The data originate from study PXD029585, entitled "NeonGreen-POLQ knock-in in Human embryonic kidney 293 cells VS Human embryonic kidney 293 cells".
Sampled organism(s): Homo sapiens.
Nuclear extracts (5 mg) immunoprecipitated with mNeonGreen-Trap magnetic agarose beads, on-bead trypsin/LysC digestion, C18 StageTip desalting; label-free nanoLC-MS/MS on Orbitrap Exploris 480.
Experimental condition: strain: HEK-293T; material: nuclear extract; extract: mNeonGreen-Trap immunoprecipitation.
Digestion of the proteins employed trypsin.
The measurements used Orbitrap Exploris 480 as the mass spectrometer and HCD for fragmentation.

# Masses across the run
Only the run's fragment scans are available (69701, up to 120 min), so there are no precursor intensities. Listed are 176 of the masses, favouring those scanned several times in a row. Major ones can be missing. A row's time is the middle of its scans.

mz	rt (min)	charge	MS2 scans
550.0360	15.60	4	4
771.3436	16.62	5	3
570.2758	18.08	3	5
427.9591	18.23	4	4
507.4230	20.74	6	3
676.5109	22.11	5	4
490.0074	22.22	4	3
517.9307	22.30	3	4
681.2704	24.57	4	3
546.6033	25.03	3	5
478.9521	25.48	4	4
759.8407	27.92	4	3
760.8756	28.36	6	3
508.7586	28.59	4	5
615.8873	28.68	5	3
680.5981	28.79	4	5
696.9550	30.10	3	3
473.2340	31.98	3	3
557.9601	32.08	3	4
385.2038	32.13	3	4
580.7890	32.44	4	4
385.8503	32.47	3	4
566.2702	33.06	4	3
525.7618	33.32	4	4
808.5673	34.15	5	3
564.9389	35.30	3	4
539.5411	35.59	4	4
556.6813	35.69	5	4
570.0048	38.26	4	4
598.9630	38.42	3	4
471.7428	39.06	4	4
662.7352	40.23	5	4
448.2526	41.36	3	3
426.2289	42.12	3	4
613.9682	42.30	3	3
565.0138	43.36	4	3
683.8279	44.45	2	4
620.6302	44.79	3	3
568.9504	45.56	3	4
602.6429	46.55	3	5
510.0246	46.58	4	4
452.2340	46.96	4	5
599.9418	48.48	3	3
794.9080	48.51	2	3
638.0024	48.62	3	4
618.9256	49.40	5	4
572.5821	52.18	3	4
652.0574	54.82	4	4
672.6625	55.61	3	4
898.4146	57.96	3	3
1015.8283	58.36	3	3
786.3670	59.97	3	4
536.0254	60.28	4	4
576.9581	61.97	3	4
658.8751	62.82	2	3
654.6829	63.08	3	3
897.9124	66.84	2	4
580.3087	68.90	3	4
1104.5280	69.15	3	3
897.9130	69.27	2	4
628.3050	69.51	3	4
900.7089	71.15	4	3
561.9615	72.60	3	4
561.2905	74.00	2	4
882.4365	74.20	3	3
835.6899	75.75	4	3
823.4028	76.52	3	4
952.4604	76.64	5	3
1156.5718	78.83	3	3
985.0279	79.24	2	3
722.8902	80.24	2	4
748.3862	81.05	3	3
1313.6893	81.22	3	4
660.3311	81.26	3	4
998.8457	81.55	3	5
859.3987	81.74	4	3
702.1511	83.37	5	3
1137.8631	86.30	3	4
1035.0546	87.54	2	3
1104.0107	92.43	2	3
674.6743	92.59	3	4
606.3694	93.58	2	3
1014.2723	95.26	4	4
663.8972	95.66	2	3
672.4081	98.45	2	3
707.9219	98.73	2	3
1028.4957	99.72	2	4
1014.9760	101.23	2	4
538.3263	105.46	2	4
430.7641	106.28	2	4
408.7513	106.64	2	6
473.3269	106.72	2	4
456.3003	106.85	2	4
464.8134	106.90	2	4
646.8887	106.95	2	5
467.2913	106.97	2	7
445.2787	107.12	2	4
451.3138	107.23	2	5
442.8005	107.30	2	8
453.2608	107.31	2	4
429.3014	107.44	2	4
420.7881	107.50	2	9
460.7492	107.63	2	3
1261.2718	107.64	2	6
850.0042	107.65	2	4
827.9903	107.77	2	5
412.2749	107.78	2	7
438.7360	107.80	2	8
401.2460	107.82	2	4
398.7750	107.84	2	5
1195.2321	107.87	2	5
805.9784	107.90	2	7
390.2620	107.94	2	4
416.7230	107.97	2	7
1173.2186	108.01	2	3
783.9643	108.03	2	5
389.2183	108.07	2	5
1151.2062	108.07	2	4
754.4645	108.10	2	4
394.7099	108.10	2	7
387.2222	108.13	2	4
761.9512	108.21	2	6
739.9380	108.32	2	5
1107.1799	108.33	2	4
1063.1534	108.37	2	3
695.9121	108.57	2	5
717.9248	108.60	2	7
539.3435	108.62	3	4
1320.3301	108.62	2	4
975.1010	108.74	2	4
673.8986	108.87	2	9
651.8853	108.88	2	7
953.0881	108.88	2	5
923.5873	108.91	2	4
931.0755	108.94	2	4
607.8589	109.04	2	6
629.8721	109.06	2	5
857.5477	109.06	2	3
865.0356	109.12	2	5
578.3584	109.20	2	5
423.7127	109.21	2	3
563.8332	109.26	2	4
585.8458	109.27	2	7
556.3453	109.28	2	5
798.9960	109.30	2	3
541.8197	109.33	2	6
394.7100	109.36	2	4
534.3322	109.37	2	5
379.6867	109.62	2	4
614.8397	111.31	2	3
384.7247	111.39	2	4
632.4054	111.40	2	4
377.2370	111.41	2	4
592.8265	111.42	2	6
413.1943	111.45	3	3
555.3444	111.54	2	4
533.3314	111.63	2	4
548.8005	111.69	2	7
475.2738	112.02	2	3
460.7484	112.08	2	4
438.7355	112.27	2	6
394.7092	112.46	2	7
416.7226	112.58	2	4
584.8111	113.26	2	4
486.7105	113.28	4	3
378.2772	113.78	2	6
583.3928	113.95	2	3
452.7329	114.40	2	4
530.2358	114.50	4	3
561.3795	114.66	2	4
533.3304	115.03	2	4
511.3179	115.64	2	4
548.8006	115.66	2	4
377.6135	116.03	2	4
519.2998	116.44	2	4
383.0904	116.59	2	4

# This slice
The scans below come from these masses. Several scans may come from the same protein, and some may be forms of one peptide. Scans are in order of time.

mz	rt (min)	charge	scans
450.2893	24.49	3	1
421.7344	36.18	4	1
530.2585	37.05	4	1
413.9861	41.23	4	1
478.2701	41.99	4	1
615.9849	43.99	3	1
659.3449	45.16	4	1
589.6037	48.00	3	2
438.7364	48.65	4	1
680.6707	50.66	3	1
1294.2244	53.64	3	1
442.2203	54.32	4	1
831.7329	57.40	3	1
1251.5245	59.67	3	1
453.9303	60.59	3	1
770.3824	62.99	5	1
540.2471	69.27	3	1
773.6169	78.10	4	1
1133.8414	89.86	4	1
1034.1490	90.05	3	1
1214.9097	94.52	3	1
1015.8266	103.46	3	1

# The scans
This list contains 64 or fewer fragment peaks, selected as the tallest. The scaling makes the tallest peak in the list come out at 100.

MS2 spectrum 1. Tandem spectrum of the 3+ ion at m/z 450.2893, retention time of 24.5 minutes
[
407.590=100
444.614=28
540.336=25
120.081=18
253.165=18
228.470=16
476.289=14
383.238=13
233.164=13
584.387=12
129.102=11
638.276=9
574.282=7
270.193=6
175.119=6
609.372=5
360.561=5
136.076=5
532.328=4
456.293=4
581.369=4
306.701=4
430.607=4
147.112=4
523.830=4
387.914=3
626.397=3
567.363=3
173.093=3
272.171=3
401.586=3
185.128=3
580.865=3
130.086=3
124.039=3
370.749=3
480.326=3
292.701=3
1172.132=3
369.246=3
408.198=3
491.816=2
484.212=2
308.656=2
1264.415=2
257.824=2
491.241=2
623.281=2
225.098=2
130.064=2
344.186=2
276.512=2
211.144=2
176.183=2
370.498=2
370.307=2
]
What each peak is: 147.11 -> y1, 584.39 -> y5, 292.70 -> y5^2+, 370.75 -> y6^2+, 491.82 -> y8^2+, 540.34 -> y9^2+, 360.56 -> y9^3+, 270.19 -> b2, 480.33 -> b4, 609.37 -> b5, 383.24 -> b6^2+, 523.83 -> b9^2+, 129.10 -> y1-H2O, 130.09 -> y1-NH3, 567.36 -> y5-NH3, 253.17 -> b2-NH3, 175.12 -> b3-H2O^2+, 444.61 -> prec-NH3^3+
Shortlist:
1. LRPLERPALRK 0.99

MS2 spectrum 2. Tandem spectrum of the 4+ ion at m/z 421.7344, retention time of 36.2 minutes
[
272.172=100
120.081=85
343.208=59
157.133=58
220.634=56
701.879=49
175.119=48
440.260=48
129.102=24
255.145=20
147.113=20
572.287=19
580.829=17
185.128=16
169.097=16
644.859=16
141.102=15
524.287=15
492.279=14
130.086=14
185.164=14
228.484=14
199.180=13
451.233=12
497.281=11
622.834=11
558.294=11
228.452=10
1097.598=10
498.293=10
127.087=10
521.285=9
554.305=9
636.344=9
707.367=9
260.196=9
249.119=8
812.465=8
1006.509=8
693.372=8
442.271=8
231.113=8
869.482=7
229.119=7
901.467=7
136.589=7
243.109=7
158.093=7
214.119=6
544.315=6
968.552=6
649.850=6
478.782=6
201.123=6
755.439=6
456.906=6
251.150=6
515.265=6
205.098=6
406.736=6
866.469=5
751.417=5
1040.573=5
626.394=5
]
What each peak is: 175.12 -> y1, 272.17 -> y2, 136.59 -> y2^2+, 343.21 -> y3, 440.26 -> y4, 220.63 -> y4^2+, 497.28 -> y5, 554.31 -> y6, 524.29 -> y14^3+, 626.39 -> b5, 755.44 -> b6, 492.28 -> b8^2+, 622.83 -> b11^2+, 158.09 -> y1-NH3, 255.15 -> y2-NH3, 199.18 -> a2, 141.10 -> internal-PA-CO, 169.10 -> internal-PA, 201.12 -> internal-EV-CO, 205.10 -> internal-FG, 229.12 -> internal-EV, 120.08 -> imm. F
Shortlist:
1. LIRDKEVEFGGPAPR 0.99

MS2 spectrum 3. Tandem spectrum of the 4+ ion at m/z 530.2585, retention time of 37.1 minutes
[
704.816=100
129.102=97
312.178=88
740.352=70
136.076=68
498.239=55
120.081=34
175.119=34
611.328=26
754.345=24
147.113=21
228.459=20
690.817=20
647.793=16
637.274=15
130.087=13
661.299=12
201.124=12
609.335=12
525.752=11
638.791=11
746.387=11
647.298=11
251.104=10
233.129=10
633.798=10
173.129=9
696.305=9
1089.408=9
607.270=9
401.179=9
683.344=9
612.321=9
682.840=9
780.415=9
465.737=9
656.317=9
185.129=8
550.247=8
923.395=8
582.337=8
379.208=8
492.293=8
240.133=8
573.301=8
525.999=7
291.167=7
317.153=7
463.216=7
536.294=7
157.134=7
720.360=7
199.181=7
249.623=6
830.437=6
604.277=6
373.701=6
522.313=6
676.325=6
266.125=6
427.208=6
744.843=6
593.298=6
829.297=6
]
What each peak is: 175.12 -> y1, 312.18 -> y2, 427.21 -> y3, 611.33 -> y5, 401.18 -> b3, 498.24 -> b4, 249.62 -> b4^2+, 661.30 -> b5, 923.40 -> b7, 604.28 -> b9^2+, 647.79 -> b10^2+, 704.82 -> b11^2+, 754.35 -> b12^2+, 720.36 -> y12-H2O^2+, 638.79 -> b10-H2O^2+, 696.31 -> b11-NH3^2+, 525.75 -> prec-H2O^4+, 526.00 -> prec-NH3^4+, 157.13 -> internal-IA-CO, 185.13 -> internal-IA, 120.08 -> imm. F, 136.08 -> imm. Y
Shortlist:
1. DREPYFDRQSNVIADHR 0.99

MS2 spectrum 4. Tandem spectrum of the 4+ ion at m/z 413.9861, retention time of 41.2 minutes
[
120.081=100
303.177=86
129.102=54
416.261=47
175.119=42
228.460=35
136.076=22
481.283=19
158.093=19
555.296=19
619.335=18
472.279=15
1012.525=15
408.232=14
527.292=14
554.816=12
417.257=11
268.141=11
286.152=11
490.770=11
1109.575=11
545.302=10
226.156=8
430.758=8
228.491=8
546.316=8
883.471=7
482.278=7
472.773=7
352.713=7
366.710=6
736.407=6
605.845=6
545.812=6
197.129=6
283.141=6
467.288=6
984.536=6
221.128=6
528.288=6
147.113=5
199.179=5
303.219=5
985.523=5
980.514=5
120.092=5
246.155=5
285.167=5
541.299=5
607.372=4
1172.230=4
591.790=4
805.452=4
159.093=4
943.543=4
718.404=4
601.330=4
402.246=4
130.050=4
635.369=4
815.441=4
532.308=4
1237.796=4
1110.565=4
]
What each peak is: 175.12 -> y1, 246.16 -> y2, 303.18 -> y3, 416.26 -> y4, 545.30 -> y5, 226.16 -> b2, 430.76 -> b8^2+, 481.28 -> b9^2+, 554.82 -> b10^2+, 619.34 -> b11^2+, 158.09 -> y1-NH3, 285.17 -> y3-H2O, 286.15 -> y3-NH3, 527.29 -> y5-H2O, 943.54 -> b9-H2O, 472.28 -> b9-H2O^2+, 472.77 -> b9-NH3^2+, 545.81 -> b10-H2O^2+, 120.08 -> imm. F, 546.32 -> b10-H2O^2+ isotope
Shortlist:
1. KPPNRPGITFEIGAR 0.99

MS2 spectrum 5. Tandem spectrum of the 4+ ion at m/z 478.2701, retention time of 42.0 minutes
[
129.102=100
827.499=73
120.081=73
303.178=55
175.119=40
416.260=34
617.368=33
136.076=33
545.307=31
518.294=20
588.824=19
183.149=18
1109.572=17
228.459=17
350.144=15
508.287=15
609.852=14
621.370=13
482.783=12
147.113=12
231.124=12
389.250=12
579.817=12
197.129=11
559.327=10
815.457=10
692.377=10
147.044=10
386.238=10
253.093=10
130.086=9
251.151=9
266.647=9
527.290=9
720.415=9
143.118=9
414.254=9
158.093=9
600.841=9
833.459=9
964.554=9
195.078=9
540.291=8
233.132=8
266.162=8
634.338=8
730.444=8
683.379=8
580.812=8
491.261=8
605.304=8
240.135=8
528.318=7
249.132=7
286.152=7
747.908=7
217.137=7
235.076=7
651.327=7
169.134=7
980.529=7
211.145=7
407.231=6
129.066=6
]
Against scan 4, this peptide measures about 257.14 Da heavier. The peaks in common include scan 4's y1, y3, y4 and y5. Moved by the same mass, divided by the ion's charge: that scan's b8^2+ to 559.33 (b10^2+ here), b9^2+ to 609.85 (b11^2+ here), b10^2+ to 683.38 (b12^2+ here), b11^2+ to 747.91 (b13^2+ here).
What each peak is: 175.12 -> y1, 303.18 -> y3, 416.26 -> y4, 545.31 -> y5, 692.38 -> y6, 386.24 -> b3, 559.33 -> b10^2+, 609.85 -> b11^2+, 683.38 -> b12^2+, 747.91 -> b13^2+, 158.09 -> y1-NH3, 286.15 -> y3-NH3, 527.29 -> y5-H2O, 240.14 -> b2-H2O, 833.46 -> b7-NH3, 600.84 -> b11-H2O^2+, 120.08 -> imm. F
Shortlist:
1. [Acetyl]-SKKPPNRPGITFEIGAR 0.90
Probably mixed in: KHLEINPDHPIVETLR/4 at m/z 478.52, with 266.16 -> b2, 389.25 -> y3, 508.29 -> b4, 518.29 -> y4, 621.37 -> b5, 730.44 -> y6, 827.50 -> y7, 964.55 -> y8

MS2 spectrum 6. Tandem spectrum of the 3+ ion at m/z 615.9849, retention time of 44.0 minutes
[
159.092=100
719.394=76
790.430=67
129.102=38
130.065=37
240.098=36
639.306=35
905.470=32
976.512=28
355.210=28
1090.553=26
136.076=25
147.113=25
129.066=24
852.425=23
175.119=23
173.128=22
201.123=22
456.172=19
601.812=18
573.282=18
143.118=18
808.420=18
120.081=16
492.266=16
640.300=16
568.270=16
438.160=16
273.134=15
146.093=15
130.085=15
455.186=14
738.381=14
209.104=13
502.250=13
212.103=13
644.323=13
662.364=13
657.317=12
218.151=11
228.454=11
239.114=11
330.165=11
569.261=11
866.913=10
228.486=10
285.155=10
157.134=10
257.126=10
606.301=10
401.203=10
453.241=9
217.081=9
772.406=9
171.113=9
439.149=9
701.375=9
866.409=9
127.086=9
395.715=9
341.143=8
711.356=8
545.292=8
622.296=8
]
What each peak is: 147.11 -> y1, 218.15 -> y2, 355.21 -> y3, 492.27 -> y4, 662.36 -> y6, 719.39 -> y7, 790.43 -> y8, 395.72 -> y8^2+, 976.51 -> y9, 1090.55 -> y10, 257.13 -> b2, 657.32 -> b6, 129.10 -> y1-H2O, 130.09 -> y1-NH3, 201.12 -> y2-NH3, 239.11 -> b2-H2O, 240.10 -> b2-NH3, 341.14 -> b3-NH3, 455.19 -> b4-H2O, 456.17 -> b4-NH3, 568.27 -> b5-H2O, 569.26 -> b5-NH3, 639.31 -> b6-H2O, 640.30 -> b6-NH3, 738.38 -> b7-H2O, 852.43 -> b8-H2O, 129.07 -> internal-AG, 143.12 -> internal-AV-CO, 171.11 -> internal-AV, 209.10 -> internal-HA, 217.08 -> internal-TD, 285.16 -> internal-AVN, 330.17 -> internal-TDI, 401.20 -> internal-TDIA, 159.09 -> imm. W
Shortlist:
1. QQTDIAVNWAGGLHHAK 0.99

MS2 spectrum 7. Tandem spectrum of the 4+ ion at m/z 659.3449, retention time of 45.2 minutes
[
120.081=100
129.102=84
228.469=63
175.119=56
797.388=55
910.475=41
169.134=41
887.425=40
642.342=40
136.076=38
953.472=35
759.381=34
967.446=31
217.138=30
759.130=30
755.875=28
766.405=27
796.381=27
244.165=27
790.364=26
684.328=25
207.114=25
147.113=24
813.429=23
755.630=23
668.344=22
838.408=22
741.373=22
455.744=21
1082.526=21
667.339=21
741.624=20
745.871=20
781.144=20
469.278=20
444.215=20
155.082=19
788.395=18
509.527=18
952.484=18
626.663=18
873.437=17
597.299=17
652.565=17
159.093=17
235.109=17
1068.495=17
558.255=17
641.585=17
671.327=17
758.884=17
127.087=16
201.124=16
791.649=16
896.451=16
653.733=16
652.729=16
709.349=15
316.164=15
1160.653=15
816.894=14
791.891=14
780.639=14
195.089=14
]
What each peak is: 147.11 -> y1, 766.41 -> y8, 1160.65 -> y12, 558.26 -> b5, 671.33 -> b6, 129.10 -> y1-H2O
Shortlist:
1. KNEADISSSANTQKPALLSSTLSSGK 0.60

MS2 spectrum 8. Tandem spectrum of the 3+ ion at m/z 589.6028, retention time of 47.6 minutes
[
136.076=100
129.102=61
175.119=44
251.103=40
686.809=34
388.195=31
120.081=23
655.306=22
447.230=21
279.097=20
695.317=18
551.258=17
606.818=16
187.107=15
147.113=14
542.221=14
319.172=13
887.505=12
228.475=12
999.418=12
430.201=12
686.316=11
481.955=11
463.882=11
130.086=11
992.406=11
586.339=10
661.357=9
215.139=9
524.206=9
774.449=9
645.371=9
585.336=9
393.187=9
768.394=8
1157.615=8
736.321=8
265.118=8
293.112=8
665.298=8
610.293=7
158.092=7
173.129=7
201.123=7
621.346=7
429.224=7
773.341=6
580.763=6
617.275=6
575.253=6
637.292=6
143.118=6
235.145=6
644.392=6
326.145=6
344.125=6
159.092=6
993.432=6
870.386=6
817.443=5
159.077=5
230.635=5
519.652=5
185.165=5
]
What each peak is: 175.12 -> y1, 230.64 -> y3^2+, 388.20 -> y5^2+, 695.32 -> y10^2+, 463.88 -> y10^3+, 551.26 -> y12^3+, 279.10 -> b2, 992.41 -> b8, 158.09 -> y1-NH3, 580.76 -> y8-NH3^2+, 686.32 -> y10-H2O^2+, 686.81 -> y10-NH3^2+, 251.10 -> a2, 136.08 -> imm. Y, 159.09 -> imm. W
Shortlist:
1. DYVPDRMDWERER 0.90

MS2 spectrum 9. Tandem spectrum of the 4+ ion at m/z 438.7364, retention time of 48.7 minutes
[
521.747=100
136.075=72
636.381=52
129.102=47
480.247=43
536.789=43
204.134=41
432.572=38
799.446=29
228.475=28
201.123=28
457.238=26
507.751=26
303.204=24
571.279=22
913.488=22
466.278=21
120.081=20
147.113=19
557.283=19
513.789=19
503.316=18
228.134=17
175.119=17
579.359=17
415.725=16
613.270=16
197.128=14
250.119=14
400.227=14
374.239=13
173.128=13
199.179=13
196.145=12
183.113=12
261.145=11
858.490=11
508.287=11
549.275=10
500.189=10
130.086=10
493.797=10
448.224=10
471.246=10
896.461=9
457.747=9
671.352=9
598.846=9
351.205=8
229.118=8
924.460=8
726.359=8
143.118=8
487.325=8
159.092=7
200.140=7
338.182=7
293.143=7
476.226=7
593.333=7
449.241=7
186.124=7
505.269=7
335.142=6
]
What each peak is: 147.11 -> y1, 466.28 -> y3, 579.36 -> y4, 636.38 -> y5, 799.45 -> y6, 400.23 -> y6^2+, 913.49 -> y7, 513.79 -> y8^2+, 500.19 -> b4, 613.27 -> b5, 726.36 -> b6, 129.10 -> y1-H2O, 130.09 -> y1-NH3, 896.46 -> y7-NH3, 549.28 -> b5-CH4SO, 136.08 -> imm. Y
Shortlist:
1. M[Oxidation]THNLLLNYGLYRK 0.99

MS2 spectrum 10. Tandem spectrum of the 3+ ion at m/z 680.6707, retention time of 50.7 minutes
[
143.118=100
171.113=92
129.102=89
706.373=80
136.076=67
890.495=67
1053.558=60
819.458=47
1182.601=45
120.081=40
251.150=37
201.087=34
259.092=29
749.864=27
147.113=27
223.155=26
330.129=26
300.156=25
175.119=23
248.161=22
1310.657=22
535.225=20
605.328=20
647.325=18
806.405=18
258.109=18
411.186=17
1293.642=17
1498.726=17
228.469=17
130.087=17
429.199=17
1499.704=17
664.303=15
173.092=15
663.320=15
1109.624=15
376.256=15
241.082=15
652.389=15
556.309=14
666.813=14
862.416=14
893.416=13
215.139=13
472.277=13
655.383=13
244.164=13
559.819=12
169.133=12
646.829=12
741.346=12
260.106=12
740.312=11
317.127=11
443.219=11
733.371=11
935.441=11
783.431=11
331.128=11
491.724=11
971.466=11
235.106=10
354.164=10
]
What each peak is: 147.11 -> y1, 248.16 -> y2, 376.26 -> y3, 605.33 -> y5, 706.37 -> y6, 819.46 -> y7, 890.50 -> y8, 1053.56 -> y9, 1182.60 -> y10, 1310.66 -> y11, 1498.73 -> y13, 749.86 -> y13^2+, 806.41 -> y14^2+, 935.44 -> y16^2+, 171.11 -> b2, 300.16 -> b3, 429.20 -> b4, 129.10 -> y1-H2O, 130.09 -> y1-NH3, 1293.64 -> y11-NH3, 646.83 -> y11-H2O^2+, 647.33 -> y11-NH3^2+, 741.35 -> y13-NH3^2+, 862.42 -> y15-NH3^2+, 411.19 -> b4-H2O, 143.12 -> a2, 173.09 -> internal-AE-CO, 201.09 -> internal-AE, 215.14 -> internal-IT, 235.11 -> internal-YA, 241.08 -> internal-EE-H2O, 258.11 -> internal-QE, 259.09 -> internal-EE, 260.11 -> internal-MQ, 317.13 -> internal-GMQ, 330.13 -> internal-AEE, 136.08 -> imm. Y
Shortlist:
1. VAEELGMQEYAITNDKTK 0.99

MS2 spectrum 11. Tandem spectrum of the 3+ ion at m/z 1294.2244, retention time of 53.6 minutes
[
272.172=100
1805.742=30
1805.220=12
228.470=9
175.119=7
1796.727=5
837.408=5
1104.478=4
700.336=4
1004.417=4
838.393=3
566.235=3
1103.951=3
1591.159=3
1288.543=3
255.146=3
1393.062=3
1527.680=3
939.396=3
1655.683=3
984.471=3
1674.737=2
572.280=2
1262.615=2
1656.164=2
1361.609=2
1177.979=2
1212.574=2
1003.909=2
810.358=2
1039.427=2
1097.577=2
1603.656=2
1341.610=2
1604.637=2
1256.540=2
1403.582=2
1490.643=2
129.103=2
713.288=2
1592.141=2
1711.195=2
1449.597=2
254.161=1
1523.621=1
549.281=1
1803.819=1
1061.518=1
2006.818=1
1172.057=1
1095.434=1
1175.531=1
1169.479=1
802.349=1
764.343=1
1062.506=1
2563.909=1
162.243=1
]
What each peak is: 175.12 -> y1, 272.17 -> y2, 572.28 -> y5, 700.34 -> y6, 837.41 -> y7, 984.47 -> y8, 549.28 -> y9^2+, 1212.57 -> y10, 1341.61 -> y11, 1527.68 -> y13, 764.34 -> y13^2+, 1674.74 -> y14, 1803.82 -> y15, 1061.52 -> b9, 1175.53 -> b10, 1361.61 -> b12, 1490.64 -> b13, 810.36 -> b14^2+, 939.40 -> b16^2+, 2006.82 -> b17, 1003.91 -> b17^2+, 1039.43 -> b18^2+, 1103.95 -> b19^2+, 1591.16 -> b27^2+, 1805.22 -> b31^2+, 254.16 -> y2-H2O, 255.15 -> y2-NH3, 1523.62 -> y26-NH3^2+, 1095.43 -> b19-NH3^2+, 1796.73 -> b31-NH3^2+, 1288.54 -> prec-NH3^3+, 1004.42 -> b17^2+ isotope
Shortlist:
1. KSSVMRENENGEEEEEEAEFGEEDLFHQQGDPR 0.99

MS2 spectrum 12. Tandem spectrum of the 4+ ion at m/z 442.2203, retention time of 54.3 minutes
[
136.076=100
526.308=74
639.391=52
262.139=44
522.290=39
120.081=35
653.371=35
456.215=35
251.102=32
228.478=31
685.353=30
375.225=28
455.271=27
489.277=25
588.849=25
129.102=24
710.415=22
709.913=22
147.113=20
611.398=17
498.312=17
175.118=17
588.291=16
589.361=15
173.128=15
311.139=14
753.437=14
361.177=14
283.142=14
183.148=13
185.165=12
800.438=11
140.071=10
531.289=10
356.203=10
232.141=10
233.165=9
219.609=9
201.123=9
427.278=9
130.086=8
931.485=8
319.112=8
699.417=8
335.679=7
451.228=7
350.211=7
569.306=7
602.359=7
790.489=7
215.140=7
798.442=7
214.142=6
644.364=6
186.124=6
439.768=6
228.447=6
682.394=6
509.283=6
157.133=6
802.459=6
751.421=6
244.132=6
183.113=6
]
What each peak is: 175.12 -> y1, 451.23 -> y3, 588.29 -> y4, 800.44 -> y6, 931.49 -> y7, 201.12 -> a2, 120.08 -> imm. F, 136.08 -> imm. Y
Shortlist:
1. IDYEEGKMLVHFER 0.90

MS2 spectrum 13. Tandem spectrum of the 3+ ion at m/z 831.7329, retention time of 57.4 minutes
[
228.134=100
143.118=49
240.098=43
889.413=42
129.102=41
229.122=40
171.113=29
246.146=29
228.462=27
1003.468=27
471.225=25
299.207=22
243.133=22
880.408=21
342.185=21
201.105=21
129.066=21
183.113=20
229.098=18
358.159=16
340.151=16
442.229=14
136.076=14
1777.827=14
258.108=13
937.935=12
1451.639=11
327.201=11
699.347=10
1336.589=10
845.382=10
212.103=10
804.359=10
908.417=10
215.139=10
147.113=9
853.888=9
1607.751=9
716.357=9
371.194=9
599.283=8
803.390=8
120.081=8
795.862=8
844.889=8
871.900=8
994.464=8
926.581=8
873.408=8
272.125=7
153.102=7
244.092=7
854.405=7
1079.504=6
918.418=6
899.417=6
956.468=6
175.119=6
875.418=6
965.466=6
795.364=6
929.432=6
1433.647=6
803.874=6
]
What each peak is: 246.15 -> y2, 716.36 -> y6, 171.11 -> b2, 228.13 -> b3, 327.20 -> b4, 442.23 -> b5, 853.89 -> b16^2+, 1777.83 -> b17, 889.41 -> b17^2+, 937.94 -> b18^2+, 1003.47 -> b19^2+, 229.12 -> y2-NH3, 358.16 -> y3-NH3, 699.35 -> y6-NH3, 153.10 -> b2-H2O, 844.89 -> b16-H2O^2+, 845.38 -> b16-NH3^2+, 880.41 -> b17-H2O^2+, 929.43 -> b18-NH3^2+, 994.46 -> b19-H2O^2+, 143.12 -> a2, 299.21 -> a4, 129.07 -> internal-GA, 215.14 -> internal-LE-CO, 240.10 -> internal-EQ-H2O, 243.13 -> internal-LE, 244.09 -> internal-NE, 258.11 -> internal-EQ, 272.13 -> internal-GVD, 342.19 -> internal-PML, 371.19 -> internal-LEQ, 471.23 -> internal-PMLE, 599.28 -> internal-PMLEQ, 136.08 -> imm. Y
Shortlist:
1. AVGVDGAEKKEDYNETAPMLEQV 0.90

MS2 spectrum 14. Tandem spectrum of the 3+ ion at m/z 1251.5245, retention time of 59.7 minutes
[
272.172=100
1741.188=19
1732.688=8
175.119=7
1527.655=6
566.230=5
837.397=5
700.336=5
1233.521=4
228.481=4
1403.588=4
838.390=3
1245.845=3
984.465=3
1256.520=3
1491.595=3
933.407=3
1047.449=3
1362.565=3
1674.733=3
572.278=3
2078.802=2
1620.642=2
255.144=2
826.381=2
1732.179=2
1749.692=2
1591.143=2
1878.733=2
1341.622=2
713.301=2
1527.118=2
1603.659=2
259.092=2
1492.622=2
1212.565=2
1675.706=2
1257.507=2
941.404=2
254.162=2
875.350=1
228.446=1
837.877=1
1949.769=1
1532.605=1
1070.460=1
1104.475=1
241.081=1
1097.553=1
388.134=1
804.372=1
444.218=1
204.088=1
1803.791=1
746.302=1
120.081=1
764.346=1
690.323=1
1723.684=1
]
Against scan 11, the neutral mass is about 128.10 Da lighter. The peaks in common include scan 11's y6, y7, y8, y10, y11, y13^2+, y14 and y15. Moved by the same mass, divided by the ion's charge: scan 11's b9 to 933.41 (b8 here), b10 to 1047.45 (b9 here), b12 to 1233.52 (b11 here), b13 to 1362.57 (b12 here), b14^2+ to 746.30 (b13^2+ here).
What each peak is: 175.12 -> y1, 272.17 -> y2, 444.22 -> y4, 572.28 -> y5, 700.34 -> y6, 837.40 -> y7, 984.47 -> y8, 1097.55 -> y9, 1212.57 -> y10, 1341.62 -> y11, 764.35 -> y13^2+, 1674.73 -> y14, 837.88 -> y14^2+, 1803.79 -> y15, 690.32 -> b6, 804.37 -> b7, 933.41 -> b8, 1047.45 -> b9, 1104.48 -> b10, 1233.52 -> b11, 1362.57 -> b12, 1491.60 -> b13, 746.30 -> b13^2+, 1620.64 -> b14, 1749.69 -> b15, 875.35 -> b15^2+, 1878.73 -> b16, 1949.77 -> b17, 2078.80 -> b18, 1527.12 -> b26^2+, 1591.14 -> b27^2+, 1741.19 -> b30^2+, 254.16 -> y2-H2O, 255.14 -> y2-NH3, 1732.18 -> b30-H2O^2+, 1245.85 -> prec-NH3^3+, 241.08 -> internal-EE-H2O, 259.09 -> internal-EE, 388.13 -> internal-EEE, 120.08 -> imm. F, 1732.69 -> b30-H2O^2+ isotope
Shortlist:
1. SSVMRENENGEEEEEEAEFGEEDLFHQQGDPR 0.99

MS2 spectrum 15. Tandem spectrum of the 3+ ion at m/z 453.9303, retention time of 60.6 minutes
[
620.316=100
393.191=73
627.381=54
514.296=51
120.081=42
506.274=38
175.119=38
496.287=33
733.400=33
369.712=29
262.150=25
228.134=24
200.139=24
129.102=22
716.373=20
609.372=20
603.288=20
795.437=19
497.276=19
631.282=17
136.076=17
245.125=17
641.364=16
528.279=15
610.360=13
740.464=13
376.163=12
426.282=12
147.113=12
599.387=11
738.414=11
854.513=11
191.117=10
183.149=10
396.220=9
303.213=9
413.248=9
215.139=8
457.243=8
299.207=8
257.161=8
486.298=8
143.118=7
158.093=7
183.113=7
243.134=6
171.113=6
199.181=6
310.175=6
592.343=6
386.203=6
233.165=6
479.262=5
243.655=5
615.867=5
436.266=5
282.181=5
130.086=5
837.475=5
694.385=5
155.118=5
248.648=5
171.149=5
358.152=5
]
What each peak is: 175.12 -> y1, 262.15 -> y2, 393.19 -> y3, 506.27 -> y4, 620.32 -> y5, 733.40 -> y6, 299.21 -> b3, 413.25 -> b4, 514.30 -> b5, 627.38 -> b6, 740.46 -> b7, 854.51 -> b8, 158.09 -> y1-NH3, 245.13 -> y2-NH3, 376.16 -> y3-NH3, 603.29 -> y5-NH3, 716.37 -> y6-NH3, 282.18 -> b3-NH3, 396.22 -> b4-NH3, 496.29 -> b5-H2O, 248.65 -> b5-H2O^2+, 609.37 -> b6-H2O, 610.36 -> b6-NH3, 837.48 -> b8-NH3, 486.30 -> a5, 599.39 -> a6, 200.14 -> internal-IN-CO, 215.14 -> internal-TL, 228.13 -> internal-IN, 386.20 -> internal-GINT
Shortlist:
1. KGINTLINIMSR 0.99
Probably mixed in: LGPLAFYK/2 at m/z 454.77, with 147.11 -> y1, 171.11 -> b2, 310.18 -> y2, 457.24 -> y3, 528.28 -> y4, 641.36 -> y5, 738.41 -> y6, 795.44 -> y7

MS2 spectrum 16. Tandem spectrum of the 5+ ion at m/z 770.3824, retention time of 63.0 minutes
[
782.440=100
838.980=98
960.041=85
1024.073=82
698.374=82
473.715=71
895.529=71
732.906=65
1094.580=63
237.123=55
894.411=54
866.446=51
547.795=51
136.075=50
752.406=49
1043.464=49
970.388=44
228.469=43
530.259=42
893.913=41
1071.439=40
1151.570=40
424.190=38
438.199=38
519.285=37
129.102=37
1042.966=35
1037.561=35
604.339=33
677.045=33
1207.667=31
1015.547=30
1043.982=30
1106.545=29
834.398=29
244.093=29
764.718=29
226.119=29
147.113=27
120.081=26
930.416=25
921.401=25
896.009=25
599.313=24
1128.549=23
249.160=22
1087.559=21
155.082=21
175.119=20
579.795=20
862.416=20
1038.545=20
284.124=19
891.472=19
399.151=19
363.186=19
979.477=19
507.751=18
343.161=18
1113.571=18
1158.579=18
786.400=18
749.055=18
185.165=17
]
What each peak is: 147.11 -> y1, 363.19 -> y3, 599.31 -> y5, 698.37 -> y6, 1037.56 -> y9, 519.29 -> y9^2+, 1094.58 -> y10, 547.80 -> y10^2+, 1207.67 -> y11, 604.34 -> y11^2+, 1038.55 -> y19^2+, 970.39 -> b7, 1071.44 -> b8, 930.42 -> b15^2+, 1042.97 -> b17^2+, 129.10 -> y1-H2O, 921.40 -> b15-H2O^2+, 284.12 -> internal-GPE, 343.16 -> internal-NEV, 136.08 -> imm. Y, 1043.46 -> b17^2+ isotope
Shortlist:
1. YRYQDEDTPPQEHISPQITNEVIGPELVHVSEK 0.90

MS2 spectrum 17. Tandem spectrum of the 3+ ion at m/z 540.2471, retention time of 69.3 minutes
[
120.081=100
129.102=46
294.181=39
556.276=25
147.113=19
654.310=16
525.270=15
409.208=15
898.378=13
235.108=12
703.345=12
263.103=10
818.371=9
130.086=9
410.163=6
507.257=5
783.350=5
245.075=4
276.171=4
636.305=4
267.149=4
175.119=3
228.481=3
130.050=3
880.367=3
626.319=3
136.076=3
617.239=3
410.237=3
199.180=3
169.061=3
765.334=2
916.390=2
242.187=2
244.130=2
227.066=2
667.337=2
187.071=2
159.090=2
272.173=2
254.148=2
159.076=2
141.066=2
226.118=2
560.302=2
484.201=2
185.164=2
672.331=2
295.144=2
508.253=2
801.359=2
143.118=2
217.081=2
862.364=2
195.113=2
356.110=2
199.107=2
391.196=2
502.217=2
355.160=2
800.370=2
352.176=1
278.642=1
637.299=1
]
What each peak is: 147.11 -> y1, 294.18 -> y2, 409.21 -> y3, 556.28 -> y4, 278.64 -> y4^2+, 703.35 -> y5, 352.18 -> y5^2+, 818.37 -> y6, 187.07 -> b2, 801.36 -> b7, 916.39 -> b8, 129.10 -> y1-H2O, 130.09 -> y1-NH3, 276.17 -> y2-H2O, 391.20 -> y3-H2O, 169.06 -> b2-H2O, 410.24 -> b4-H2O, 525.27 -> b5-H2O, 654.31 -> b6-H2O, 783.35 -> b7-H2O, 898.38 -> b8-H2O, 159.08 -> a2, 217.08 -> internal-DE-CO, 227.07 -> internal-DE-H2O, 235.11 -> internal-DF-CO, 242.19 -> internal-LK, 244.13 -> internal-KD, 245.08 -> internal-DE, 263.10 -> internal-DF, 267.15 -> internal-FF-CO, 295.14 -> internal-FF, 502.22 -> internal-KDEE, 120.08 -> imm. F
Shortlist:
1. EGLKDEEDFFDFK 0.99

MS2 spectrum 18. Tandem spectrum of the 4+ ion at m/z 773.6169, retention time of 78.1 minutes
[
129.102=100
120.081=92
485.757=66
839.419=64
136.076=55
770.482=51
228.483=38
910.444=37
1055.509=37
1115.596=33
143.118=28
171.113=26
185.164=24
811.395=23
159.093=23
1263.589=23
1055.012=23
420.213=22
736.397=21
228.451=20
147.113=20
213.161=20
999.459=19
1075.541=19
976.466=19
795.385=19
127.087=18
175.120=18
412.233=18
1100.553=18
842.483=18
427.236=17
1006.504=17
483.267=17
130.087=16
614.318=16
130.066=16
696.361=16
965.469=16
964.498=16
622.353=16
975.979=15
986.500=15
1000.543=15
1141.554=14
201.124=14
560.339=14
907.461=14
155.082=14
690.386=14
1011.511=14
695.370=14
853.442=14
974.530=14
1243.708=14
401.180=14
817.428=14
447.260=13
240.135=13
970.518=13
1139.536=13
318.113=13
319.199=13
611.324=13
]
What each peak is: 147.11 -> y1, 412.23 -> y3, 483.27 -> y4, 614.32 -> y5, 839.42 -> y7, 420.21 -> y7^2+, 986.50 -> y8, 1263.59 -> y10, 696.36 -> y11^2+, 910.44 -> y15^2+, 975.98 -> y16^2+, 155.08 -> b2, 611.32 -> b6, 811.40 -> b8, 999.46 -> b10, 129.10 -> y1-H2O, 130.09 -> y1-NH3, 127.09 -> a2, 318.11 -> internal-EMG, 120.08 -> imm. F, 136.08 -> imm. Y
Shortlist:
1. GPSIQQAEMGAAMDALEKYNFPQMAHQK 0.99
Probably mixed in: VAIEHLDKISDSVLVDIKDTEPLIQTAK/4 at m/z 773.43, with 171.11 -> b2, 319.20 -> y3, 447.26 -> y4, 560.34 -> y5, 770.48 -> y7, 1115.60 -> y10

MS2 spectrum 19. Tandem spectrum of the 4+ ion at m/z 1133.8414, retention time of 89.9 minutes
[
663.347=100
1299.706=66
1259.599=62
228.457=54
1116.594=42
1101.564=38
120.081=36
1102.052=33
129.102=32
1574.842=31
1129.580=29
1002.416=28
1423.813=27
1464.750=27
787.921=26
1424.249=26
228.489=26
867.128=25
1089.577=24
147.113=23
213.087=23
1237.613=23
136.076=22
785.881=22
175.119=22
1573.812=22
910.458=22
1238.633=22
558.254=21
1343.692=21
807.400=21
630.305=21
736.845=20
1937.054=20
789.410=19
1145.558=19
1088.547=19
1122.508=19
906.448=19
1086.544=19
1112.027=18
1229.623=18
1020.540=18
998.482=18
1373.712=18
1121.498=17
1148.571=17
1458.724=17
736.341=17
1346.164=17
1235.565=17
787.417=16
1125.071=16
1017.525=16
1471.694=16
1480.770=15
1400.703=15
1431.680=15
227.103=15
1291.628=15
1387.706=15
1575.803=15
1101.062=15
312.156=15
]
What each peak is: 147.11 -> y1, 663.35 -> y5, 906.45 -> y8, 1088.55 -> y19^2+, 1299.71 -> y23^2+, 998.48 -> b8, 1145.56 -> b9, 1259.60 -> b10, 630.31 -> b10^2+, 1471.69 -> b12, 736.34 -> b12^2+, 785.88 -> b13^2+, 129.10 -> y1-H2O, 1129.58 -> y20-NH3^2+, 312.16 -> internal-PDV, 120.08 -> imm. F, 136.08 -> imm. Y, 736.85 -> b12^2+ isotope
Shortlist:
1. IDQLDREQFNPDVITFPIIVHFGIRPAQLSYAGDPQYQK via the M+3 peak 0.90

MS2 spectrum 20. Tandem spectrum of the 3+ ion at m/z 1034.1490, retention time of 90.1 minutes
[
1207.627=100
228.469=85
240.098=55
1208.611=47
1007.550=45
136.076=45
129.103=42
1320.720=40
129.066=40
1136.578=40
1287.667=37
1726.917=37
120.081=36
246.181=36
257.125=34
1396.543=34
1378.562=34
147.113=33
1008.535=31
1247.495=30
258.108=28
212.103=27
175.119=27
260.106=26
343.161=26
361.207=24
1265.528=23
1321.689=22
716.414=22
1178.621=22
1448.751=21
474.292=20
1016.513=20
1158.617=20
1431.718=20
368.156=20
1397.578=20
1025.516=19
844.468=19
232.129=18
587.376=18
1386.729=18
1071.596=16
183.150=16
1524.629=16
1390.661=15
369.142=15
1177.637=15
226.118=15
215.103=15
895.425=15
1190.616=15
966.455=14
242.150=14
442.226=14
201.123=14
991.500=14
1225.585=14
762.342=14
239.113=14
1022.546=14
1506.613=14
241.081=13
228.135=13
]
What each peak is: 147.11 -> y1, 246.18 -> y2, 361.21 -> y3, 474.29 -> y4, 587.38 -> y5, 716.41 -> y6, 844.47 -> y7, 1007.55 -> y8, 1136.58 -> y9, 1207.63 -> y10, 1320.72 -> y11, 1448.75 -> y12, 1025.52 -> y17^2+, 258.11 -> b2, 1265.53 -> b10, 1396.54 -> b11, 1524.63 -> b12, 129.10 -> y1-H2O, 1190.62 -> y10-NH3, 1431.72 -> y12-NH3, 1016.51 -> y17-H2O^2+, 240.10 -> b2-H2O, 241.08 -> b2-NH3, 369.14 -> b3-H2O, 1247.50 -> b10-H2O, 1378.56 -> b11-H2O, 1506.61 -> b12-H2O, 215.10 -> internal-DV, 242.15 -> internal-QL, 257.13 -> internal-QQ, 260.11 -> internal-MQ, 442.23 -> internal-QLAE, 136.08 -> imm. Y
Shortlist:
1. EQEM[Oxidation]TEMRDVMQQQLAEYQELLDVK 0.50
2. EQEMTEM[Oxidation]RDVMQQQLAEYQELLDVK 0.45
These differ only in where the modification sits.

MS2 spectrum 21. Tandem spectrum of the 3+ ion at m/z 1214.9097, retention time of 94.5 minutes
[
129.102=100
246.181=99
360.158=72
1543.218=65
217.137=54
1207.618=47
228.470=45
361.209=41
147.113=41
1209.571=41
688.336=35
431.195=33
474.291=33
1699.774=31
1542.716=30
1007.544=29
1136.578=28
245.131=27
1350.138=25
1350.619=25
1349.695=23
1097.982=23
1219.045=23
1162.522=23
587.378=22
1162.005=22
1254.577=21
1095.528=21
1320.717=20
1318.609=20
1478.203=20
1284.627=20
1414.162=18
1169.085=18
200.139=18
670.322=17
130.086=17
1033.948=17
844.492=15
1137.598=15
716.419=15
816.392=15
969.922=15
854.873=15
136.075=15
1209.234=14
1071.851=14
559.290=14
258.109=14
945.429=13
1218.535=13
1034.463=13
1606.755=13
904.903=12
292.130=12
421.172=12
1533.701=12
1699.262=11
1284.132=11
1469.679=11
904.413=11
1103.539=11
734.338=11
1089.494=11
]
What each peak is: 147.11 -> y1, 246.18 -> y2, 361.21 -> y3, 474.29 -> y4, 587.38 -> y5, 716.42 -> y6, 844.49 -> y7, 1007.54 -> y8, 1136.58 -> y9, 1207.62 -> y10, 1320.72 -> y11, 1169.09 -> y19^2+, 1284.13 -> y21^2+, 1414.16 -> y23^2+, 1478.20 -> y24^2+, 1542.72 -> y25^2+, 1606.76 -> y26^2+, 1699.77 -> y28^2+, 245.13 -> b2, 360.16 -> b3, 431.20 -> b4, 559.29 -> b5, 688.34 -> b6, 816.39 -> b7, 945.43 -> b8, 854.87 -> b14^2+, 904.41 -> b15^2+, 969.92 -> b16^2+, 1033.95 -> b17^2+, 1097.98 -> b18^2+, 1162.01 -> b19^2+, 1218.54 -> b20^2+, 1318.61 -> b22^2+, 1699.26 -> b28^2+, 129.10 -> y1-H2O, 130.09 -> y1-NH3, 1469.68 -> y24-NH3^2+, 1533.70 -> y25-H2O^2+, 670.32 -> b6-H2O, 1209.57 -> b20-H2O^2+, 217.14 -> a2, 1209.23 -> prec-NH3^3+, 200.14 -> internal-AK, 258.11 -> internal-EQ, 292.13 -> internal-YQ, 421.17 -> internal-EYQ, 136.08 -> imm. Y, 1219.05 -> b20^2+ isotope, 1284.63 -> y21^2+ isotope, 1543.22 -> y25^2+ isotope
Shortlist:
1. MLDAKEQEMTEMRDVMQQQLAEYQELLDVK 0.99

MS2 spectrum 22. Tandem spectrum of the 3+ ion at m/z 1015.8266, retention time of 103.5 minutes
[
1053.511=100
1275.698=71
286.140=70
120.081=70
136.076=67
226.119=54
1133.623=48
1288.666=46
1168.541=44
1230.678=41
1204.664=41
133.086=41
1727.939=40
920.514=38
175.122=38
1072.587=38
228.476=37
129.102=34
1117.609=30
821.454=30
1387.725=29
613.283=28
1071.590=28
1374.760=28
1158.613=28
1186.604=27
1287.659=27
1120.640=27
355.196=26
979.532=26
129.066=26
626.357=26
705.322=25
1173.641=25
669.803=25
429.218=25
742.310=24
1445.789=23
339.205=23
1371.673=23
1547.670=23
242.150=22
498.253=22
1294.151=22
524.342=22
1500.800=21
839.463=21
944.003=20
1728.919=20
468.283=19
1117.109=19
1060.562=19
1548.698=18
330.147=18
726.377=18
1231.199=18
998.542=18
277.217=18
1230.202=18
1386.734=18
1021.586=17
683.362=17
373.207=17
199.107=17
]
What each peak is: 498.25 -> y4, 613.28 -> y5, 1053.51 -> y9, 1168.54 -> y10, 1547.67 -> y13, 373.21 -> b4, 129.10 -> y1-H2O, 355.20 -> b4-H2O, 468.28 -> b5-H2O, 1071.59 -> b10-H2O, 120.08 -> imm. F, 136.08 -> imm. Y, 1072.59 -> b10-H2O isotope
Shortlist:
1. SALTIQFIQSYFVTDYDPTIEDSYTK 0.60

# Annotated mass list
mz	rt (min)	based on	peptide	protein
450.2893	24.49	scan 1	LRPLERPALRK	PHF20L1
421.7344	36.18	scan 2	LIRDKEVEFGGPAPR	YLPM1
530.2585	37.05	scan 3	DREPYFDRQSNVIADHR	YLPM1
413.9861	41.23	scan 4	KPPNRPGITFEIGAR	PHF20L1
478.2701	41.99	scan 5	[Acetyl]-SKKPPNRPGITFEIGAR	PHF20L1
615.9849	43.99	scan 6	QQTDIAVNWAGGLHHAK	HDAC1
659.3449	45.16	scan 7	KNEADISSSANTQKPALLSSTLSSGK (uncertain)	PHF20L1, if the peptide is right
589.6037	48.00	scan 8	DYVPDRMDWERER	YLPM1
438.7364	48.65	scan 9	M[Oxidation]THNLLLNYGLYRK	HDAC1 (or a close relative)
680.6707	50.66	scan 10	VAEELGMQEYAITNDKTK	DROSHA
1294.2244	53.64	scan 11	KSSVMRENENGEEEEEEAEFGEEDLFHQQGDPR	LMNB2
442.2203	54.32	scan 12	IDYEEGKMLVHFER	PHF20L1
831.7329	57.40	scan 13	AVGVDGAEKKEDYNETAPMLEQV	a variant or close relative of PHF20L1
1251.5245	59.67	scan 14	SSVMRENENGEEEEEEAEFGEEDLFHQQGDPR	LMNB2
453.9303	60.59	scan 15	KGINTLINIMSR	DROSHA
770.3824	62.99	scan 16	YRYQDEDTPPQEHISPQITNEVIGPELVHVSEK	DLG1
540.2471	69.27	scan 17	EGLKDEEDFFDFK	PHF20L1
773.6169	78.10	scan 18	GPSIQQAEMGAAMDALEKYNFPQMAHQK	DROSHA
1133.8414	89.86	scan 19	IDQLDREQFNPDVITFPIIVHFGIRPAQLSYAGDPQYQK via the M+3 peak	DROSHA
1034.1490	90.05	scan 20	EQEM[Oxidation]TEMRDVMQQQLAEYQELLDVK (site uncertain)	LMNB2
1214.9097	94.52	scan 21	MLDAKEQEMTEMRDVMQQQLAEYQELLDVK	LMNB2
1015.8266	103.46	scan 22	SALTIQFIQSYFVTDYDPTIEDSYTK (uncertain)	RRAS2, if the peptide is right

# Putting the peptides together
- Scans 1, 4, 5, 12, 13 and 17: 6 peptides of PHD finger protein 20-like protein 1 (PHF20L1, A8MW92) or of its close relatives. Scan 7 may belong here too.
- Scans 2, 3 and 8: 3 peptides of YLP motif-containing protein 1 (YLPM1, P49750). These scans cover residues 1388-1400, 1691-1707 and 1853-1867 of its 2146 residues.
- Scans 6 and 9: 2 peptides of Histone deacetylase 1 (HDAC1, Q13547). These scans cover residues 37-50 and 127-143 of its 482 residues. 1 of the peptides could also come from a close relative.
- Scans 10, 15, 18 and 19: 4 peptides of Ribonuclease 3 (DROSHA, Q9NRR4). These scans cover residues 754-792, 940-951, 1190-1207 and 1314-1341 of its 1374 residues.
- Scans 11, 14, 20 and 21: 4 peptides of Lamin-B2 (LMNB2, Q03252). These scans cover residues 352-381 and 579-611 of its 620 residues.